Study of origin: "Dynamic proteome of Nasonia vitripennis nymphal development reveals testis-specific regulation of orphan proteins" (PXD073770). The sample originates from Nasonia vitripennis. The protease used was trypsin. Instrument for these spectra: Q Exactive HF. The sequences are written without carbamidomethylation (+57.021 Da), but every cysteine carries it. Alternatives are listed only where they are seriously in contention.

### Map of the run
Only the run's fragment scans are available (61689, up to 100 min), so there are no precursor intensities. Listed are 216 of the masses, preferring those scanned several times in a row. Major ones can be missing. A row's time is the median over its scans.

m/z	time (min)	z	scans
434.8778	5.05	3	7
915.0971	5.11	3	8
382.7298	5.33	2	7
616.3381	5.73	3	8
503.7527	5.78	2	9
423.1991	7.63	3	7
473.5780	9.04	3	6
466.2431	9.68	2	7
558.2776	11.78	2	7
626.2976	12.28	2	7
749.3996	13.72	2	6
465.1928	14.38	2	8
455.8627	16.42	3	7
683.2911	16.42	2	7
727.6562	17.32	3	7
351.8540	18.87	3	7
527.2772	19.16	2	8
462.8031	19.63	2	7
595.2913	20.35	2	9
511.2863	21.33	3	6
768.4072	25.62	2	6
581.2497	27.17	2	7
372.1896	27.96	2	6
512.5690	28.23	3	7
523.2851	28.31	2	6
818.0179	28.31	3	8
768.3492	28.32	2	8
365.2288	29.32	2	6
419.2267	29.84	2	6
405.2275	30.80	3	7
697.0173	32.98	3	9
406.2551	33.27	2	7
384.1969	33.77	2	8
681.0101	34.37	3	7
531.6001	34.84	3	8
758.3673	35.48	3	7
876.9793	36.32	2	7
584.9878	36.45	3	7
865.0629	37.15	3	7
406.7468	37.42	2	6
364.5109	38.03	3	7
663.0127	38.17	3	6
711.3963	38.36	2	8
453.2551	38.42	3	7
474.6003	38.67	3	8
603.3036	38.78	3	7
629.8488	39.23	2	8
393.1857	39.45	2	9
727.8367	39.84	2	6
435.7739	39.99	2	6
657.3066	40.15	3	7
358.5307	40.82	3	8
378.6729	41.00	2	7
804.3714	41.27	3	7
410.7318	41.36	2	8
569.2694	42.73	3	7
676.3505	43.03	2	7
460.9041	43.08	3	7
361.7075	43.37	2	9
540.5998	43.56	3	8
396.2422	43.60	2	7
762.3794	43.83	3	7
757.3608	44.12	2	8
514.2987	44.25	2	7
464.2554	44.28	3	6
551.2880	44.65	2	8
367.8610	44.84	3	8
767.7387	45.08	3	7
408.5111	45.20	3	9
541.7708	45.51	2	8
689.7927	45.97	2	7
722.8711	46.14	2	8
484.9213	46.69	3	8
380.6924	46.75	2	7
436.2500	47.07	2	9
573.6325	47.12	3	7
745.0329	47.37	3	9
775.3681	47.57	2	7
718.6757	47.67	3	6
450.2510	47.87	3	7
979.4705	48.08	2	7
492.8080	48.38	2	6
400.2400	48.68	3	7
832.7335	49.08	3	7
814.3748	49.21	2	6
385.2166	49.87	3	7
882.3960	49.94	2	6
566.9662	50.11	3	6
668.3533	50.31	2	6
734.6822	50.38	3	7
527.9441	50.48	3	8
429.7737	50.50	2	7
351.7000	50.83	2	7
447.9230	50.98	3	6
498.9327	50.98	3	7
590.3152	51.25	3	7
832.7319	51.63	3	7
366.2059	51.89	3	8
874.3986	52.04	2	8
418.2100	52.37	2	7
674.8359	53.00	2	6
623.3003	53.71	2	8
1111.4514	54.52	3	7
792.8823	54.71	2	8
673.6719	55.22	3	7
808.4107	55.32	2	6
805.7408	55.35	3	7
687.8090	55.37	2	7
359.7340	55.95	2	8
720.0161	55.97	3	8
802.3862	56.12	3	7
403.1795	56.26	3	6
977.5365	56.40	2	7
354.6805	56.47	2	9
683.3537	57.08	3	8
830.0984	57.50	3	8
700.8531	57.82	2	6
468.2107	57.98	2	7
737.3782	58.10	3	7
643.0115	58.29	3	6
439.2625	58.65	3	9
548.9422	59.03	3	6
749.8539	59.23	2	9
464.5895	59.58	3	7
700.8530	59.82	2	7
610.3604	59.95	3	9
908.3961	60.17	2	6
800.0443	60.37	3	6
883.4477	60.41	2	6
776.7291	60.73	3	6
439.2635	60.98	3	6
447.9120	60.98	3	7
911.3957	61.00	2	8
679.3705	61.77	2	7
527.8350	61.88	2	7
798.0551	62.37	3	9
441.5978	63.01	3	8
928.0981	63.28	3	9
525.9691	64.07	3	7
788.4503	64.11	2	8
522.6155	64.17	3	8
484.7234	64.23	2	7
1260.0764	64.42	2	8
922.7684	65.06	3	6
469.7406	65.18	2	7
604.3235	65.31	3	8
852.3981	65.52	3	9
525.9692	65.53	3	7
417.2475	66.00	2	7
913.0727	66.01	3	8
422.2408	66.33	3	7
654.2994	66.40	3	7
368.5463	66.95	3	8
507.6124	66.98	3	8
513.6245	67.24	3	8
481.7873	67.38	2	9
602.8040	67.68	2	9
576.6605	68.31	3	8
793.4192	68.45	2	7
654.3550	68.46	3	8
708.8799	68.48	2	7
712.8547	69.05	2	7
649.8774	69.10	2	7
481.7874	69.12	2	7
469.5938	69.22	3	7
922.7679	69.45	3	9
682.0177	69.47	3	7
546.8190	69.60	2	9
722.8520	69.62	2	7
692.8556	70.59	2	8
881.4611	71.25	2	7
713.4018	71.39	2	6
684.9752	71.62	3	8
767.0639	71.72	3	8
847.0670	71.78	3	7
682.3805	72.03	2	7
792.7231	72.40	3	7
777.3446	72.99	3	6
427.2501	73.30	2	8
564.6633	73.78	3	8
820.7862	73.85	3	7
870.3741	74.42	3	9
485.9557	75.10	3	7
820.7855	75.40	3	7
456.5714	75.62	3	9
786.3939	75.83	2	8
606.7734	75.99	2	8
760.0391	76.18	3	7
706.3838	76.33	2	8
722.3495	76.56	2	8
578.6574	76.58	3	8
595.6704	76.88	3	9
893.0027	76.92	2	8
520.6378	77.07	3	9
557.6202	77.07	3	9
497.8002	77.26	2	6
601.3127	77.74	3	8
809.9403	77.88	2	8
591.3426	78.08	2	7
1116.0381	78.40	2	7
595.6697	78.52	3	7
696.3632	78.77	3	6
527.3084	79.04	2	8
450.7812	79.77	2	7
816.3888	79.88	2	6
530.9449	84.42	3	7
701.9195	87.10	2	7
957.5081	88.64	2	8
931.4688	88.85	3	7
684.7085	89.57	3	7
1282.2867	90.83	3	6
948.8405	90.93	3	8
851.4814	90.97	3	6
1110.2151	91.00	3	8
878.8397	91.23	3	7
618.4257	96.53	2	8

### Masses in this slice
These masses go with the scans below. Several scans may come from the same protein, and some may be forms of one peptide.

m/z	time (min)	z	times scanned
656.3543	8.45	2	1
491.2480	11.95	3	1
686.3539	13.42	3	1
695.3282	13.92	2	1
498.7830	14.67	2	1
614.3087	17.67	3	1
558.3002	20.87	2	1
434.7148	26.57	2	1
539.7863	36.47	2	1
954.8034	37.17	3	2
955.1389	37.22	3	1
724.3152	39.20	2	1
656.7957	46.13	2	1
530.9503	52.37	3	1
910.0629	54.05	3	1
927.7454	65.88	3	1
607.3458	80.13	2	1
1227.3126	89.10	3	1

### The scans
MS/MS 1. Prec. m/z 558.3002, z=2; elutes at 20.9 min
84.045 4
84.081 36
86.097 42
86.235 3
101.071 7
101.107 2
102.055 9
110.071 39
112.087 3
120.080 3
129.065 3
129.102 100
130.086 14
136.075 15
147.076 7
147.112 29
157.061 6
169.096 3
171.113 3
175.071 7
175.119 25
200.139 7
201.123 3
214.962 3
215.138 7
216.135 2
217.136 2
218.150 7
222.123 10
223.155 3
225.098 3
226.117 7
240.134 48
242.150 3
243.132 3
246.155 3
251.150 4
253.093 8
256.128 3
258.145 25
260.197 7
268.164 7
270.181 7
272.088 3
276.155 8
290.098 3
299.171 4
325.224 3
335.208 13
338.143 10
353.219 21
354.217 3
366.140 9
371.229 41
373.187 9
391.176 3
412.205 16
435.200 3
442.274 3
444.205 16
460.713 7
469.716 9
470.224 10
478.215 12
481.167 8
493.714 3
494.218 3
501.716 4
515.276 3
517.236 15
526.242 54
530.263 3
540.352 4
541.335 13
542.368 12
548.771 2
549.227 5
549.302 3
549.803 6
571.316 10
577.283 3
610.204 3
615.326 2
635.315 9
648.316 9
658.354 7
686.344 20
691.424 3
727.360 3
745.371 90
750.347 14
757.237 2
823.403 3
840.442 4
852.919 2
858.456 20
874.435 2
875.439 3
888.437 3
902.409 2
Assignment: EKLPAVSDEK
Reliability: 0.99
Lower-ranked matches: -
Protein: C-type lectin domain-containing protein (100115047, A0A7M7GDG7)
Identified fragments:
y1+ 147.112
y2+ 276.155
y3+ 391.176
y4+ 478.215
y5+ 577.283
y6+ 648.316
y7+ 745.371
y7++ 373.187
y8+ 858.456
b2+ 258.145
b3+ 371.229
b8+ 840.442
y1-H2O+ 129.102
y1-NH3+ 130.086
y7-H2O+ 727.360
b2-H2O+ 240.134
b3-H2O+ 353.219
a1+ 102.055
prec-H2O++ 549.302
int PAV 268.164
int PAVSD 470.224
immonium E-H2O 84.045
immonium K-NH3 84.081
immonium L/I 86.097
immonium K 101.107

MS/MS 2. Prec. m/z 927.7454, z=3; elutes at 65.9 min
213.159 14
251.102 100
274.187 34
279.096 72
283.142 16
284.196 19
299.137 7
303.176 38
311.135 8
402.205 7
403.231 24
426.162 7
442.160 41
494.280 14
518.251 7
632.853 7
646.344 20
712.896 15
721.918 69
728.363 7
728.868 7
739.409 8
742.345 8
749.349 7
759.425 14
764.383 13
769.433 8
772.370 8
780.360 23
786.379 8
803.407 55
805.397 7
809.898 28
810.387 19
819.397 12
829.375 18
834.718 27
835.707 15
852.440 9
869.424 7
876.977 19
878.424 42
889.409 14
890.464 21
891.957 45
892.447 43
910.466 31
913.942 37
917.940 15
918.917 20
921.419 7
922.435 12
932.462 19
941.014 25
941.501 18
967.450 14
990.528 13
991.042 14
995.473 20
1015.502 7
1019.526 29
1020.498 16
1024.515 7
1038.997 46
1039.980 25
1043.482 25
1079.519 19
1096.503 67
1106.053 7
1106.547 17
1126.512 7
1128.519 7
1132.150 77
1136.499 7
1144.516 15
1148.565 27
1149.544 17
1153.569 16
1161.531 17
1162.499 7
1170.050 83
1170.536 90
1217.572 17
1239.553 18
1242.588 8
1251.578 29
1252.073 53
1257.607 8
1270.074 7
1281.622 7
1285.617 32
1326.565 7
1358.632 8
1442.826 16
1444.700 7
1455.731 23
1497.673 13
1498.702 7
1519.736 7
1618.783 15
Assignment: unidentified

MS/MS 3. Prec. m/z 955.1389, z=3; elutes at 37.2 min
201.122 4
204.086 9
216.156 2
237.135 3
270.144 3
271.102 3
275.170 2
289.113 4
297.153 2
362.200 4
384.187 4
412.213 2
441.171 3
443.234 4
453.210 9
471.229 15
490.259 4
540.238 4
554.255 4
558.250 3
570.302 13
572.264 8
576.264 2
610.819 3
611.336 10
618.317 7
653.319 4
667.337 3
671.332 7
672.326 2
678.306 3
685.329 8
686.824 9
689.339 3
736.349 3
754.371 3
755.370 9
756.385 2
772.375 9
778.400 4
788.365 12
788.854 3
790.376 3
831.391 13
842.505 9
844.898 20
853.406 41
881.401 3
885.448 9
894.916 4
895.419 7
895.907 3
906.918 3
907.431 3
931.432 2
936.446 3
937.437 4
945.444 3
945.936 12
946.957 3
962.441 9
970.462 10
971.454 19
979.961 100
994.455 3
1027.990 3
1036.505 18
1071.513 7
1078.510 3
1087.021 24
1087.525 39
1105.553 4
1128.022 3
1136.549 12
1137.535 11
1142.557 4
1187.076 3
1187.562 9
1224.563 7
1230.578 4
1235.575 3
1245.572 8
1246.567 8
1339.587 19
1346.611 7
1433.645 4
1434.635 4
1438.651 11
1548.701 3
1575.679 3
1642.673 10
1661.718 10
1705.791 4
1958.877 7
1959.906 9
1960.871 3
Assignment: LSGGSSTVTLPTVNNSTSSTSQHQQSQK picked at isotope +2
Reliability: 0.99
Lower-ranked matches: -
Protein: La-related protein 1 (A0A7M7M6U7)
Identified fragments:
y2+ 275.170
y3+ 362.200
y4+ 490.259
y5+ 618.317
y6+ 755.370
y8+ 970.462
y9+ 1071.513
y11+ 1245.572
y12+ 1346.611
y13+ 1433.645
y15+ 1661.718
y17++ 931.432
y18+ 1958.877
y18++ 979.961
y19++ 1036.505
y20++ 1087.021
y21++ 1136.549
y22++ 1187.076
y23++ 1230.578
b2+ 201.122
b8+ 689.339
b9+ 790.376
y18-NH3++ 971.454
y19-NH3++ 1027.990
y20-NH3++ 1078.510
y21-NH3++ 1128.022
b4-H2O+ 297.153
b5-H2O+ 384.187
b7-H2O+ 572.264
b8-H2O+ 671.332
b9-H2O+ 772.375
b10-H2O+ 885.448
int SGGS 289.113
int PTVN 412.213
y20++ isotope 1087.525
y11+ isotope 1246.567

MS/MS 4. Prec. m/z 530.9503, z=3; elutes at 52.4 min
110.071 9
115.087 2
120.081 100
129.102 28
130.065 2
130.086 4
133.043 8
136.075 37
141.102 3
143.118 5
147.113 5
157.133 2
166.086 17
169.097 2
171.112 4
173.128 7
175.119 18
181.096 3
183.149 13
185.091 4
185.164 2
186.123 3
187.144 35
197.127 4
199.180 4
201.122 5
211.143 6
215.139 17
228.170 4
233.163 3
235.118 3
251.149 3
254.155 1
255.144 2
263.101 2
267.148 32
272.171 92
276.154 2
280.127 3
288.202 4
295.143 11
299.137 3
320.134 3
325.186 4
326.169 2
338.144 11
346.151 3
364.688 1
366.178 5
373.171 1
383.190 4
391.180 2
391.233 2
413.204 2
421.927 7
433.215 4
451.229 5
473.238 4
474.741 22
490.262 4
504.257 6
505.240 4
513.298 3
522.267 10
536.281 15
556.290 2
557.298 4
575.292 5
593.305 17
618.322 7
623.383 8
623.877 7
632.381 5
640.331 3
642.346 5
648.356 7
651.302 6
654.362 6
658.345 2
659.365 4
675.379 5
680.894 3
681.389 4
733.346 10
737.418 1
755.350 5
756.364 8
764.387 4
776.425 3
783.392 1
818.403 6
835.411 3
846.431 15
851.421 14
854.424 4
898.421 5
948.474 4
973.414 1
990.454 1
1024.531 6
Assignment: FFAVVKDEPAVDPR picked at isotope +1
Reliability: 0.99
Lower-ranked matches: -
Protein: La-related protein 1 (A0A7M7M6U7)
Identified fragments:
y1+ 175.119
y2+ 272.171
y5+ 557.298
y6+ 654.362
y7+ 783.392
y8+ 898.421
y12++ 648.356
b2+ 295.143
b3+ 366.178
y2-NH3+ 255.144
b6-NH3+ 675.379
a2+ 267.148
int KDE 373.171
int PAVD 383.190
immonium F 120.081

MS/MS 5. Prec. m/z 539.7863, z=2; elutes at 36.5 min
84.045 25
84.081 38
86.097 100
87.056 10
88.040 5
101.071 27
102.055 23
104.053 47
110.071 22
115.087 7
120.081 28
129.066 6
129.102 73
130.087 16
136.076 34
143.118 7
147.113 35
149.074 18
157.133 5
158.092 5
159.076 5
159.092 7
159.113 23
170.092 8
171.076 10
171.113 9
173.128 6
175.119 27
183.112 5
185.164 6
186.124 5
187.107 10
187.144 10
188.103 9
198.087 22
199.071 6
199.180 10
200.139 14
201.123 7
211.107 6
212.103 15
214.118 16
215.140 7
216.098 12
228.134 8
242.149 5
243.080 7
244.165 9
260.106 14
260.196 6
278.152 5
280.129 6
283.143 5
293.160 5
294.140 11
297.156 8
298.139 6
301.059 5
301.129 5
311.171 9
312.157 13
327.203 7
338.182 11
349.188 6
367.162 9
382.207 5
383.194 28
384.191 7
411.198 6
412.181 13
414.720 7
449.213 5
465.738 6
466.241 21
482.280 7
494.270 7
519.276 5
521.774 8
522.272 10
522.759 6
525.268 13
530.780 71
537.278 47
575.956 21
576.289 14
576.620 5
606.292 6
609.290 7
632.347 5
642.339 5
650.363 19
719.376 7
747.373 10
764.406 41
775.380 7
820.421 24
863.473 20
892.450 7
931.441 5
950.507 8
Assignment: QSVNLAQYR
Reliability: 0.99
Lower-ranked matches: -
Protein: La-related protein 1 (A0A7M7M6U7)
Identified fragments:
y1+ 175.119
y2+ 338.182
y3+ 466.241
y4+ 537.278
y5+ 650.363
y6+ 764.406
y7+ 863.473
y8+ 950.507
b2+ 216.098
y1-NH3+ 158.092
y3-NH3+ 449.213
y6-NH3+ 747.373
b2-H2O+ 198.087
b2-NH3+ 199.071
b3-H2O+ 297.156
b3-NH3+ 298.139
b4-H2O+ 411.198
b4-NH3+ 412.181
b5-NH3+ 525.268
a1+ 101.071
a2+ 188.103
prec-H2O++ 530.780
int VNL 327.203
immonium Q-NH3 84.045
immonium L/I 86.097
immonium N 87.056
immonium Y 136.076

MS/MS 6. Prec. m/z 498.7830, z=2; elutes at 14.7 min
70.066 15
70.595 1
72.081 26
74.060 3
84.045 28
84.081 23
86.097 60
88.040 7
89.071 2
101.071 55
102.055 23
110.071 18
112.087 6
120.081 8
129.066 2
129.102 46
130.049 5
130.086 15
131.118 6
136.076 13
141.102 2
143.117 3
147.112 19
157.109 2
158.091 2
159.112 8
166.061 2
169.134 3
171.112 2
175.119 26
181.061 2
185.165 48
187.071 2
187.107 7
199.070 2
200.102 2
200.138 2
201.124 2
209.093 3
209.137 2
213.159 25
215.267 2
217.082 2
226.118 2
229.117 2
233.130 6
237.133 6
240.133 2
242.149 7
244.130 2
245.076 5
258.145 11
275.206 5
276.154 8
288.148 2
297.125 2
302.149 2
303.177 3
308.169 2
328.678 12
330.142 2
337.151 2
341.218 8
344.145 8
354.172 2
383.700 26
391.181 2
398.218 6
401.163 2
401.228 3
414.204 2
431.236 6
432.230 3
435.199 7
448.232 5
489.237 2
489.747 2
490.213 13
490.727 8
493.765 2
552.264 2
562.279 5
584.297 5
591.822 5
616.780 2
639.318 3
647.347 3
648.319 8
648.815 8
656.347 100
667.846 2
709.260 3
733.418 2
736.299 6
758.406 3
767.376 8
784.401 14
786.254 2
Assignment: VLQPQQQR
Reliability: 0.98
Lower-ranked matches: -
Protein: La-related protein 1 (A0A7M7M6U7)
Identified fragments:
y1+ 175.119
y2+ 303.177
y3+ 431.236
y5+ 656.347
y5++ 328.678
y6+ 784.401
b2+ 213.159
b3+ 341.218
y1-H2O+ 157.109
y1-NH3+ 158.091
y3-NH3+ 414.204
y5-NH3+ 639.318
y6-NH3+ 767.376
a2+ 185.165
immonium P 70.066
immonium V 72.081
immonium Q-NH3 84.045
immonium L/I 86.097
immonium Q 101.071
immonium R-NH3 112.087

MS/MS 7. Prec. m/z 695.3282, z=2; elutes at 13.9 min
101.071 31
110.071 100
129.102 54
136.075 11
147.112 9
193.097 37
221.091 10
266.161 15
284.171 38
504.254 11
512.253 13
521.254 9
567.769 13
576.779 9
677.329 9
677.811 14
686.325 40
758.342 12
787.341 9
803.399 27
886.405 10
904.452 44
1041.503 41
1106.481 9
Assignment: GYQHTAEVGYHK
Reliability: 0.99
Lower-ranked matches: -
Protein: C-type lectin domain-containing protein (100115047, A0A7M7GDG7)
Identified fragments:
y1+ 147.112
y2+ 284.171
y4+ 504.254
y7+ 803.399
y8+ 904.452
y9+ 1041.503
y9++ 521.254
b2+ 221.091
b7+ 787.341
b8+ 886.405
b10+ 1106.481
y1-H2O+ 129.102
y2-H2O+ 266.161
y9-H2O++ 512.253
y10-NH3++ 576.779
a2+ 193.097
prec-H2O++ 686.325
immonium Q 101.071
immonium H 110.071
immonium Y 136.075

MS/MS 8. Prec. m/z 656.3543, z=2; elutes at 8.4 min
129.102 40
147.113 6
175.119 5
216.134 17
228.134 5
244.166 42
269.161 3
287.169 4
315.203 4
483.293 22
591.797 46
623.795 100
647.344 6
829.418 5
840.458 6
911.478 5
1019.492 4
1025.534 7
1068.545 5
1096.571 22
Assignment: SKANATQQPAAPK
Reliability: 0.99
Lower-ranked matches: -
Protein: La-related protein 1 (A0A7M7M6U7)
Identified fragments:
y1+ 147.113
y2+ 244.166
y3+ 315.203
y5+ 483.293
y8+ 840.458
y10+ 1025.534
y11+ 1096.571
b2+ 216.134
b3+ 287.169
b8+ 829.418
b11+ 1068.545
y1-H2O+ 129.102
b3-H2O+ 269.161
prec-H2O++ 647.344

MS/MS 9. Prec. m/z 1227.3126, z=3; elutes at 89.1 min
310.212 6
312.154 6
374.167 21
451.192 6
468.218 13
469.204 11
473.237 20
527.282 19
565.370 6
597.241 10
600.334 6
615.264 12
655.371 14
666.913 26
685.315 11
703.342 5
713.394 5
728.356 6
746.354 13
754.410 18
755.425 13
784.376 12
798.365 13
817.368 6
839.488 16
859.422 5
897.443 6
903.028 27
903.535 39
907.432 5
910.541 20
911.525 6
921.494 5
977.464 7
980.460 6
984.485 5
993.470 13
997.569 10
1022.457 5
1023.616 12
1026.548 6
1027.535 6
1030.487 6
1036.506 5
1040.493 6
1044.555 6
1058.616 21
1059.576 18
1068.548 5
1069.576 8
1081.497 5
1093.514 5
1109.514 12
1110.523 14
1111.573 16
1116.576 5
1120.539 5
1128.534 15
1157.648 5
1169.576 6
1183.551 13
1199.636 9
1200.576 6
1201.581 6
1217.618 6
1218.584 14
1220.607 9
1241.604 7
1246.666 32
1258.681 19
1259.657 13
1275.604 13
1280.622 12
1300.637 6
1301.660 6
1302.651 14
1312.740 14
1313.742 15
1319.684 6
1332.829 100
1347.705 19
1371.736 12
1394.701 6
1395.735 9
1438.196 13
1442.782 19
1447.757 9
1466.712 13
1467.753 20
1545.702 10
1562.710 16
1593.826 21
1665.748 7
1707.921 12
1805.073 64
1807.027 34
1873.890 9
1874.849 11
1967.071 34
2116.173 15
Assignment: LSESESIGSSVGDSLNPDVPEFVPIVLAALKPEGPK picked at isotope +2
Reliability: 0.80
Lower-ranked matches: LSESESIGSSVGDSLN[+0.9840]PDVPEFVPIVLAALKPEGPK picked at isotope +1 [0.10]
The extra dalton could be deamidation or an isotope peak.
Protein: La-related protein 1 (A0A7M7M6U7)
Identified fragments (best match):
y5+ 527.282
y6+ 655.371
y8+ 839.488
y9+ 910.541
y10+ 1023.616
y13+ 1332.829
y13++ 666.913
y17+ 1805.073
y17++ 903.028
y20+ 2116.173
y20++ 1058.616
b7+ 746.354
b16+ 1562.710
b19+ 1873.890
b3-H2O+ 312.154
b6-H2O+ 615.264
b7-H2O+ 728.356
b16-NH3+ 1545.702
int VPI 310.212
int PEF 374.167
int VPEF 473.237
int PIVLAA 565.370
int PDVPEF 685.315
y17++ isotope 903.535

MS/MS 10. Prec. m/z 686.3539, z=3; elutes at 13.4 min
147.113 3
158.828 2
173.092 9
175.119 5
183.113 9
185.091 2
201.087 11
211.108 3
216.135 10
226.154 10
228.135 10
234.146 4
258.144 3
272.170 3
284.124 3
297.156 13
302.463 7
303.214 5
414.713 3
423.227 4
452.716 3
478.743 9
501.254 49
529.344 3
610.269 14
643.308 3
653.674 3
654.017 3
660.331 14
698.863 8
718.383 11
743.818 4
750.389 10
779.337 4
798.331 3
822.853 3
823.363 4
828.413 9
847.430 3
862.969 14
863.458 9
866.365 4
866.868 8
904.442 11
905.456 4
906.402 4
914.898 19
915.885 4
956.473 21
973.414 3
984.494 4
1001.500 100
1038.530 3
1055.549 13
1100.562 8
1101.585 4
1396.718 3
Assignment: SKQTSQPAQVPGESAQEKR picked at isotope +1
Reliability: 0.99
Lower-ranked matches: -
Protein: La-related protein 1 (A0A7M7M6U7)
Identified fragments:
y1+ 175.119
y2+ 303.214
y6+ 718.383
y7+ 847.430
y8+ 904.442
y9+ 1001.500
y9++ 501.254
y10+ 1100.562
y13+ 1396.718
y13++ 698.863
b2+ 216.135
b6+ 660.331
b8+ 828.413
b8++ 414.713
b9+ 956.473
b9++ 478.743
b10+ 1055.549
b6-NH3+ 643.308
b10-NH3+ 1038.530
int QV 228.135
int EK 258.144
int PGE 284.124
int QPA 297.156

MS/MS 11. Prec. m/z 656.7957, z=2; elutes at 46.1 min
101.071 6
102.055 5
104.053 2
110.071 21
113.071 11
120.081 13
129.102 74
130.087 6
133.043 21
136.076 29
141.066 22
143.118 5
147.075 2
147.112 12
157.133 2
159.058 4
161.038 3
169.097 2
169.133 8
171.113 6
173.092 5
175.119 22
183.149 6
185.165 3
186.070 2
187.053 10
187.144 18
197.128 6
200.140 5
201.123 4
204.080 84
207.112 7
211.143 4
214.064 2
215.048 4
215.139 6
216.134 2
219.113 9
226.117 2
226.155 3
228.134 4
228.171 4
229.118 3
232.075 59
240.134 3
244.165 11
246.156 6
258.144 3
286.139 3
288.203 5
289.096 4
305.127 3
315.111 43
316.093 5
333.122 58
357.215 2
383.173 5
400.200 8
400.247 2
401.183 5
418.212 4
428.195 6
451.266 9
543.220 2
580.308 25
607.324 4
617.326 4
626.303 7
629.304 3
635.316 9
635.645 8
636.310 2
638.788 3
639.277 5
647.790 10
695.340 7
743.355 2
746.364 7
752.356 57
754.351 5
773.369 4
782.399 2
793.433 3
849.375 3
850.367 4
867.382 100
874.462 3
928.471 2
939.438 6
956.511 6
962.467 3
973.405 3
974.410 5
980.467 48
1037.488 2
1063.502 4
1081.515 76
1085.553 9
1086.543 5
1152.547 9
Assignment: CATIDGDEYLR
Reliability: 0.99
Lower-ranked matches: -
Protein: C-type lectin domain-containing protein (100115047, A0A7M7GDG7)
Identified fragments:
y1+ 175.119
y2+ 288.203
y3+ 451.266
y4+ 580.308
y5+ 695.340
y6+ 752.356
y7+ 867.382
y8+ 980.467
y9+ 1081.515
y10+ 1152.547
b2+ 232.075
b3+ 333.122
y7-H2O+ 849.375
y9-H2O+ 1063.502
b2-H2O+ 214.064
b3-H2O+ 315.111
b4-H2O+ 428.195
b5-H2O+ 543.220
a1+ 133.043
a2+ 204.080
a3+ 305.127
prec-H2O++ 647.790
int AT 173.092
int TI-CO 187.144
int TI-H2O 197.128
int ID-CO 201.123
int TI 215.139
int ID 229.118
int IDG 286.139
immonium E 102.055
immonium Y 136.076

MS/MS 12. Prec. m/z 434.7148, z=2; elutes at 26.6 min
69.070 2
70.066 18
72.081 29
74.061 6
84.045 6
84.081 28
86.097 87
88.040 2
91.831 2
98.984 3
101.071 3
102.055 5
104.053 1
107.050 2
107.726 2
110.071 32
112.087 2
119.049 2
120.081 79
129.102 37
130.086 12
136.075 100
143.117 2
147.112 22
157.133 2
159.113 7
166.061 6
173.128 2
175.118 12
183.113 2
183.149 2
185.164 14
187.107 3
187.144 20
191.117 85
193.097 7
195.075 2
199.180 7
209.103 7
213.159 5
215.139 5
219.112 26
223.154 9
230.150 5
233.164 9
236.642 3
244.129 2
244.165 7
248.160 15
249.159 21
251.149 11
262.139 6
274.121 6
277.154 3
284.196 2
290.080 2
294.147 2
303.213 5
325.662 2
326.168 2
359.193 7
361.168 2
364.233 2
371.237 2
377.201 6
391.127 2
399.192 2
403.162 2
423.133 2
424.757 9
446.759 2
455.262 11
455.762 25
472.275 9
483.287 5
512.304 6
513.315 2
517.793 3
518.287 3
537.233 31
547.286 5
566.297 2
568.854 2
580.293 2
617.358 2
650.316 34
Assignment: AFICETK
Reliability: 0.99
Lower-ranked matches: -
Protein: C-type lectin domain-containing protein (100115047, A0A7M7GDG7)
Identified fragments:
y1+ 147.112
y2+ 248.160
y3+ 377.201
y4+ 537.233
y5+ 650.316
y5++ 325.662
y6++ 399.192
b2+ 219.112
y1-H2O+ 129.102
y1-NH3+ 130.086
y2-H2O+ 230.150
y3-H2O+ 359.193
a2+ 191.117
int IC 274.121
int CE 290.080
int CET 391.127
int ICE 403.162
immonium T 74.061
immonium E-H2O 84.045
immonium K-NH3 84.081
immonium L/I 86.097
immonium E 102.055
immonium F 120.081

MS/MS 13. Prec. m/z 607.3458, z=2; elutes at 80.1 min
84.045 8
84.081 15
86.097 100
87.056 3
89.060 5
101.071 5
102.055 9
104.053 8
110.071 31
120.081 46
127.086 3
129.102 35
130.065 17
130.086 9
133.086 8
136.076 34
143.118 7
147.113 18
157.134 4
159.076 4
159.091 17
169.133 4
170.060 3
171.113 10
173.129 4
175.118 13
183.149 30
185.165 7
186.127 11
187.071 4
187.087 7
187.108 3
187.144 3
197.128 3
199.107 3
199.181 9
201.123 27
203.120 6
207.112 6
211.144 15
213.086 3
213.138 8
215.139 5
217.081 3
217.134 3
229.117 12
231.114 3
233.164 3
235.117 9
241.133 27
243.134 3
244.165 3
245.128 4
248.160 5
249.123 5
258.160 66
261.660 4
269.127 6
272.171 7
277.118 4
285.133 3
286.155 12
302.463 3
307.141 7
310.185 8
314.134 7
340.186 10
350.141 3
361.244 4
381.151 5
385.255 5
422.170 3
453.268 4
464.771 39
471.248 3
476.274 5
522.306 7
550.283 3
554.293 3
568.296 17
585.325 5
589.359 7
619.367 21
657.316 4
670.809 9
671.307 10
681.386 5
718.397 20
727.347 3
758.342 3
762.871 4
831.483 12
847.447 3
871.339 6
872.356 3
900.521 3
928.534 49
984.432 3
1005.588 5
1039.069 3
Assignment: WVPLEIDITK
Reliability: 0.99
Lower-ranked matches: -
Protein: La-related protein 1 (A0A7M7M6U7)
Identified fragments:
y1+ 147.113
y2+ 248.160
y3+ 361.244
y4+ 476.274
y5+ 589.359
y6+ 718.397
y7+ 831.483
y8+ 928.534
y8++ 464.771
b2+ 286.155
y1-H2O+ 129.102
y1-NH3+ 130.086
a2+ 258.160
int PLE 340.186
int PLEI 453.268
int LEID 471.248
int PLEID 568.296
immonium E-H2O 84.045
immonium K-NH3 84.081
immonium L/I 86.097
immonium E 102.055
immonium W 159.091

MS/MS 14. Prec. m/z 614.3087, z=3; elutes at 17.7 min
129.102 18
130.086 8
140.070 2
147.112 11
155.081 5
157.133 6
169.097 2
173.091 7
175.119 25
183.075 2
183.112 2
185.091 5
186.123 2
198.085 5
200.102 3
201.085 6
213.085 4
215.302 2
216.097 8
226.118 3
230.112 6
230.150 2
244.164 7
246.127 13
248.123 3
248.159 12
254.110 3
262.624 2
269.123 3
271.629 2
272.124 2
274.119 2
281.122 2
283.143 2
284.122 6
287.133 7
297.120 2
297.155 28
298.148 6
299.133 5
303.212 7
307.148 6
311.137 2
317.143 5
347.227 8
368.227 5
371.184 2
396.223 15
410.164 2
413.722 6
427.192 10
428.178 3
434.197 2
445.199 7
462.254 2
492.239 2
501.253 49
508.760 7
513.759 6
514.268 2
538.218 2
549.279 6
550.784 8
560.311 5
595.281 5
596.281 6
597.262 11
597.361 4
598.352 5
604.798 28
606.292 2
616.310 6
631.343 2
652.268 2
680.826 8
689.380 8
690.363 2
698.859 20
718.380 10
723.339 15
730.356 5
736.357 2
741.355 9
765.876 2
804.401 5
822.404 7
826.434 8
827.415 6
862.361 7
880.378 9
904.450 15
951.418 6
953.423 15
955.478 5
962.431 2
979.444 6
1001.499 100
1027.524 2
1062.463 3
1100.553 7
Assignment: QTSQPAQVPGESAQEKR
Reliability: 0.99
Lower-ranked matches: -
Protein: La-related protein 1 (A0A7M7M6U7)
Identified fragments:
y1+ 175.119
y2+ 303.212
y4+ 560.311
y5+ 631.343
y6+ 718.380
y8+ 904.450
y9+ 1001.499
y9++ 501.253
y10+ 1100.553
y10++ 550.784
y13++ 698.859
b2+ 230.112
b3+ 317.143
b4+ 445.199
b7+ 741.355
y9-H2O++ 492.239
y11-NH3++ 606.292
b2-NH3+ 213.085
b3-H2O+ 299.133
b4-H2O+ 427.192
b4-NH3+ 428.178
b6-H2O+ 595.281
b7-H2O+ 723.339
b8-H2O+ 822.404
int PG 155.081
int PA 169.097
int SQ-H2O 198.085
int AQ 200.102
int SQ 216.097
int QP 226.118
int SAQ-H2O 269.123
int PGE 284.122
int SAQ 287.133
int QPA 297.155
int PAQV 396.223

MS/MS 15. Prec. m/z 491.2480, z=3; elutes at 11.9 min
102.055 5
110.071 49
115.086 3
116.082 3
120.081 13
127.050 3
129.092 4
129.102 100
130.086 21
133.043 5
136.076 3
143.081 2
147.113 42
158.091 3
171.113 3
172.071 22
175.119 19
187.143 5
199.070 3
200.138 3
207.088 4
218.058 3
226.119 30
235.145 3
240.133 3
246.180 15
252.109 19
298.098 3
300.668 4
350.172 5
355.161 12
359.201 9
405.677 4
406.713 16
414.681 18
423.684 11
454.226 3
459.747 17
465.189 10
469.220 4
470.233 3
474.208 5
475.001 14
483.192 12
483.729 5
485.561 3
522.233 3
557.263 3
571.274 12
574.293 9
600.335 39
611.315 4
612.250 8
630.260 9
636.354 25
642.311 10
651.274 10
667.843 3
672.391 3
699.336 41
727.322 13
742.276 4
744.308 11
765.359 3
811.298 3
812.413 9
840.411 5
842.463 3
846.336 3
Assignment: HNSGSFNKPQEVK
Reliability: 0.99
Lower-ranked matches: -
Protein: La-related protein 1 (A0A7M7M6U7)
Identified fragments:
y1+ 147.113
y2+ 246.180
y5+ 600.335
y5++ 300.668
y7+ 842.463
y12++ 667.843
b2+ 252.109
b5+ 483.192
b6+ 630.260
b7+ 744.308
y1-H2O+ 129.102
y1-NH3+ 130.086
b5-H2O+ 465.189
b6-H2O+ 612.250
int PQE 355.161
int PQEV 454.226
immonium E 102.055
immonium H 110.071
immonium F 120.081

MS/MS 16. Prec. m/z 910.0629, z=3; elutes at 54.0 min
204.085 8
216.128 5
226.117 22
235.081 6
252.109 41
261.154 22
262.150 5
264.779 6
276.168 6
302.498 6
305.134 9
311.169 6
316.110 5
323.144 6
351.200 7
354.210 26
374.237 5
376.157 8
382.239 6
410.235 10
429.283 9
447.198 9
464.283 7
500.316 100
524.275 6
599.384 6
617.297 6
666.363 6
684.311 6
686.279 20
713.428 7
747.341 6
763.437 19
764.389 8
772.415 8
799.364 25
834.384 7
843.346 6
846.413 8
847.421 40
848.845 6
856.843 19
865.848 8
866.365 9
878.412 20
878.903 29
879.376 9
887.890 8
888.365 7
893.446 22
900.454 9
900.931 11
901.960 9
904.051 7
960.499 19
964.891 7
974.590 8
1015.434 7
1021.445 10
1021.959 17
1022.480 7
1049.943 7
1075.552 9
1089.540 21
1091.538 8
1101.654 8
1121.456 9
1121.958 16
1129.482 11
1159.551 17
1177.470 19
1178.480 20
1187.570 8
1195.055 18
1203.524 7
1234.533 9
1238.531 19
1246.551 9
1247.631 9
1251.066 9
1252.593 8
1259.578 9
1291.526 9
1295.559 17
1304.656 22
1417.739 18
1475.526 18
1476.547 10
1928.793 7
Assignment: HNAFSELSEDDDDYEISDRDINK picked at isotope +1
Reliability: 0.99
Lower-ranked matches: -
Protein: La-related protein 1 (A0A7M7M6U7)
Identified fragments:
y2+ 261.154
y3+ 374.237
y7+ 847.421
y8+ 960.499
y9+ 1089.540
y10+ 1252.593
y11++ 684.311
y14++ 856.843
y16+ 1928.793
y16++ 964.891
y17++ 1021.445
y19++ 1129.482
y21++ 1238.531
y22++ 1295.559
b2+ 252.109
b3+ 323.144
b6+ 686.279
b7+ 799.364
b9+ 1015.434
b13+ 1475.526
b20++ 1177.470
b2-NH3+ 235.081
b3-H2O+ 305.134
prec-NH3+++ 904.051

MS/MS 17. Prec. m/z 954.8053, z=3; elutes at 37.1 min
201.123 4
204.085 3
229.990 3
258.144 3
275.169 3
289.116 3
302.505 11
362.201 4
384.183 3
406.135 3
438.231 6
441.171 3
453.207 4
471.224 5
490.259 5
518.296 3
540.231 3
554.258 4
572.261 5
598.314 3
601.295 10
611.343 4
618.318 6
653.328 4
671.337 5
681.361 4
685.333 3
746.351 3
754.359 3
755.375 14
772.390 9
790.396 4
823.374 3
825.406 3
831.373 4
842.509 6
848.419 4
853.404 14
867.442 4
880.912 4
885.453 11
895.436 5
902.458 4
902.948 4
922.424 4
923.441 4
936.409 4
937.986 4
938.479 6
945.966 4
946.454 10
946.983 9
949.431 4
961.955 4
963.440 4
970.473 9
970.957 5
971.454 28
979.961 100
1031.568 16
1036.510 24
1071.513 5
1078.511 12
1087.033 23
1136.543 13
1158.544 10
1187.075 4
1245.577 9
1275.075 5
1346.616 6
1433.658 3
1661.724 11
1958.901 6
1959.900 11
Assignment: LSGGSSTVTLPTVNNSTSSTSQHQQSQK picked at isotope +1
Reliability: 0.99
Lower-ranked matches: -
Protein: La-related protein 1 (A0A7M7M6U7)
Identified fragments:
y2+ 275.169
y3+ 362.201
y4+ 490.259
y5+ 618.318
y6+ 755.375
y8+ 970.473
y9+ 1071.513
y10+ 1158.544
y11+ 1245.577
y12+ 1346.616
y13+ 1433.658
y15+ 1661.724
y15++ 831.373
y16++ 880.912
y18+ 1958.901
y18++ 979.961
y19++ 1036.510
y20++ 1087.033
y21++ 1136.543
y22++ 1187.075
b2+ 201.123
b3+ 258.144
b9+ 790.396
y5-NH3+ 601.295
y17-H2O++ 922.424
y18-H2O++ 970.957
y18-NH3++ 971.454
y20-NH3++ 1078.511
b5-H2O+ 384.183
b6-H2O+ 471.224
b7-H2O+ 572.261
b8-H2O+ 671.337
b9-H2O+ 772.390
b10-H2O+ 885.453
y18+ isotope 1959.900

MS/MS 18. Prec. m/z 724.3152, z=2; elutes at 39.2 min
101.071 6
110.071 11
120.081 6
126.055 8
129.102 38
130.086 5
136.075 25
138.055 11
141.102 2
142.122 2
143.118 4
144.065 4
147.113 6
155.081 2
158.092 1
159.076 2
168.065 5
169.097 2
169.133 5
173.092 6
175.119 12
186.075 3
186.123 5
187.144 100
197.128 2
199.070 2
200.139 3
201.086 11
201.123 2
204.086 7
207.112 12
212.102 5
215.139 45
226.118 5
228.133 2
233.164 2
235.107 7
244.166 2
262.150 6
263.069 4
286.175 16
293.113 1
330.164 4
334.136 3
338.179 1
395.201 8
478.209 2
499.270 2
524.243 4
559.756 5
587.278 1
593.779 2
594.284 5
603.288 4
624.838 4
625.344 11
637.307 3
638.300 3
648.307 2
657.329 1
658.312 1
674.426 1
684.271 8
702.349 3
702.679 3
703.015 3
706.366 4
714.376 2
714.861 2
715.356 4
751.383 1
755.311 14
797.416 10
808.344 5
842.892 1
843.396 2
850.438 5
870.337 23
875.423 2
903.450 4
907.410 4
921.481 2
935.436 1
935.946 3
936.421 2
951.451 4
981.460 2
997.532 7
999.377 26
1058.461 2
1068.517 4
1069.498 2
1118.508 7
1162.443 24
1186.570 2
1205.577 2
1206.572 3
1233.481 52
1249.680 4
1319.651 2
Assignment: TIAYEDACEGYR
Reliability: 0.99
Lower-ranked matches: -
Protein: La-related protein 1 (A0A7M7M6U7)
Identified fragments:
y1+ 175.119
y2+ 338.179
y3+ 395.201
y4+ 524.243
y5+ 684.271
y6+ 755.311
y7+ 870.337
y8+ 999.377
y9+ 1162.443
y10+ 1233.481
b2+ 215.139
b3+ 286.175
y1-NH3+ 158.092
b2-H2O+ 197.128
a2+ 187.144
int AY-CO 207.112
int AY 235.107
int YE 293.113
immonium Y 136.075

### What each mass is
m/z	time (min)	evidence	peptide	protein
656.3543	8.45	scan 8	SKANATQQPAAPK	La-related protein 1 (A0A7M7M6U7)
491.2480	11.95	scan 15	HNSGSFNKPQEVK	La-related protein 1 (A0A7M7M6U7)
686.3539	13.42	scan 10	SKQTSQPAQVPGESAQEKR picked at isotope +1	La-related protein 1 (A0A7M7M6U7)
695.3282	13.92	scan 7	GYQHTAEVGYHK	C-type lectin domain-containing protein (A0A7M7GDG7)
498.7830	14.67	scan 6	VLQPQQQR	La-related protein 1 (A0A7M7M6U7)
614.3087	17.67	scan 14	QTSQPAQVPGESAQEKR	La-related protein 1 (A0A7M7M6U7)
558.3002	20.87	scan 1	EKLPAVSDEK	C-type lectin domain-containing protein (A0A7M7GDG7)
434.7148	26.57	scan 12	AFICETK	C-type lectin domain-containing protein (A0A7M7GDG7)
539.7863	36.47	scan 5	QSVNLAQYR	La-related protein 1 (A0A7M7M6U7)
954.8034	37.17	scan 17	LSGGSSTVTLPTVNNSTSSTSQHQQSQK picked at isotope +1	La-related protein 1 (A0A7M7M6U7)
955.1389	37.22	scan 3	LSGGSSTVTLPTVNNSTSSTSQHQQSQK picked at isotope +2	La-related protein 1 (A0A7M7M6U7)
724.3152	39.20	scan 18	TIAYEDACEGYR	La-related protein 1 (A0A7M7M6U7)
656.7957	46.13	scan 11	CATIDGDEYLR	C-type lectin domain-containing protein (A0A7M7GDG7)
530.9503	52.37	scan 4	FFAVVKDEPAVDPR picked at isotope +1	La-related protein 1 (A0A7M7M6U7)
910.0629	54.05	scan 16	HNAFSELSEDDDDYEISDRDINK picked at isotope +1	La-related protein 1 (A0A7M7M6U7)
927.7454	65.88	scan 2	unassigned	-
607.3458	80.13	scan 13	WVPLEIDITK	La-related protein 1 (A0A7M7M6U7)
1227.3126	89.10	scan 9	LSESESIGSSVGDSLNPDVPEFVPIVLAALKPEGPK picked at isotope +2 (uncertain)	La-related protein 1 (A0A7M7M6U7)

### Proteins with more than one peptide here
- Scans 1, 7, 11 and 12: 4 peptides of C-type lectin domain-containing protein (100115047, A0A7M7GDG7). These scans cover residues 79-90, 130-139, 184-194 and 203-209 of its 217 residues.
- Scans 3, 4, 5, 6, 8, 9, 10, 13, 14, 15, 16, 17 and 18: 12 peptides of La-related protein 1 (A0A7M7M6U7). These scans cover residues 250-262, 319-326, 435-444, 709-744, 849-871, 982-1000, 1023-1036, 1163-1174, 1292-1328 and 1364-1376 of its 1380 residues.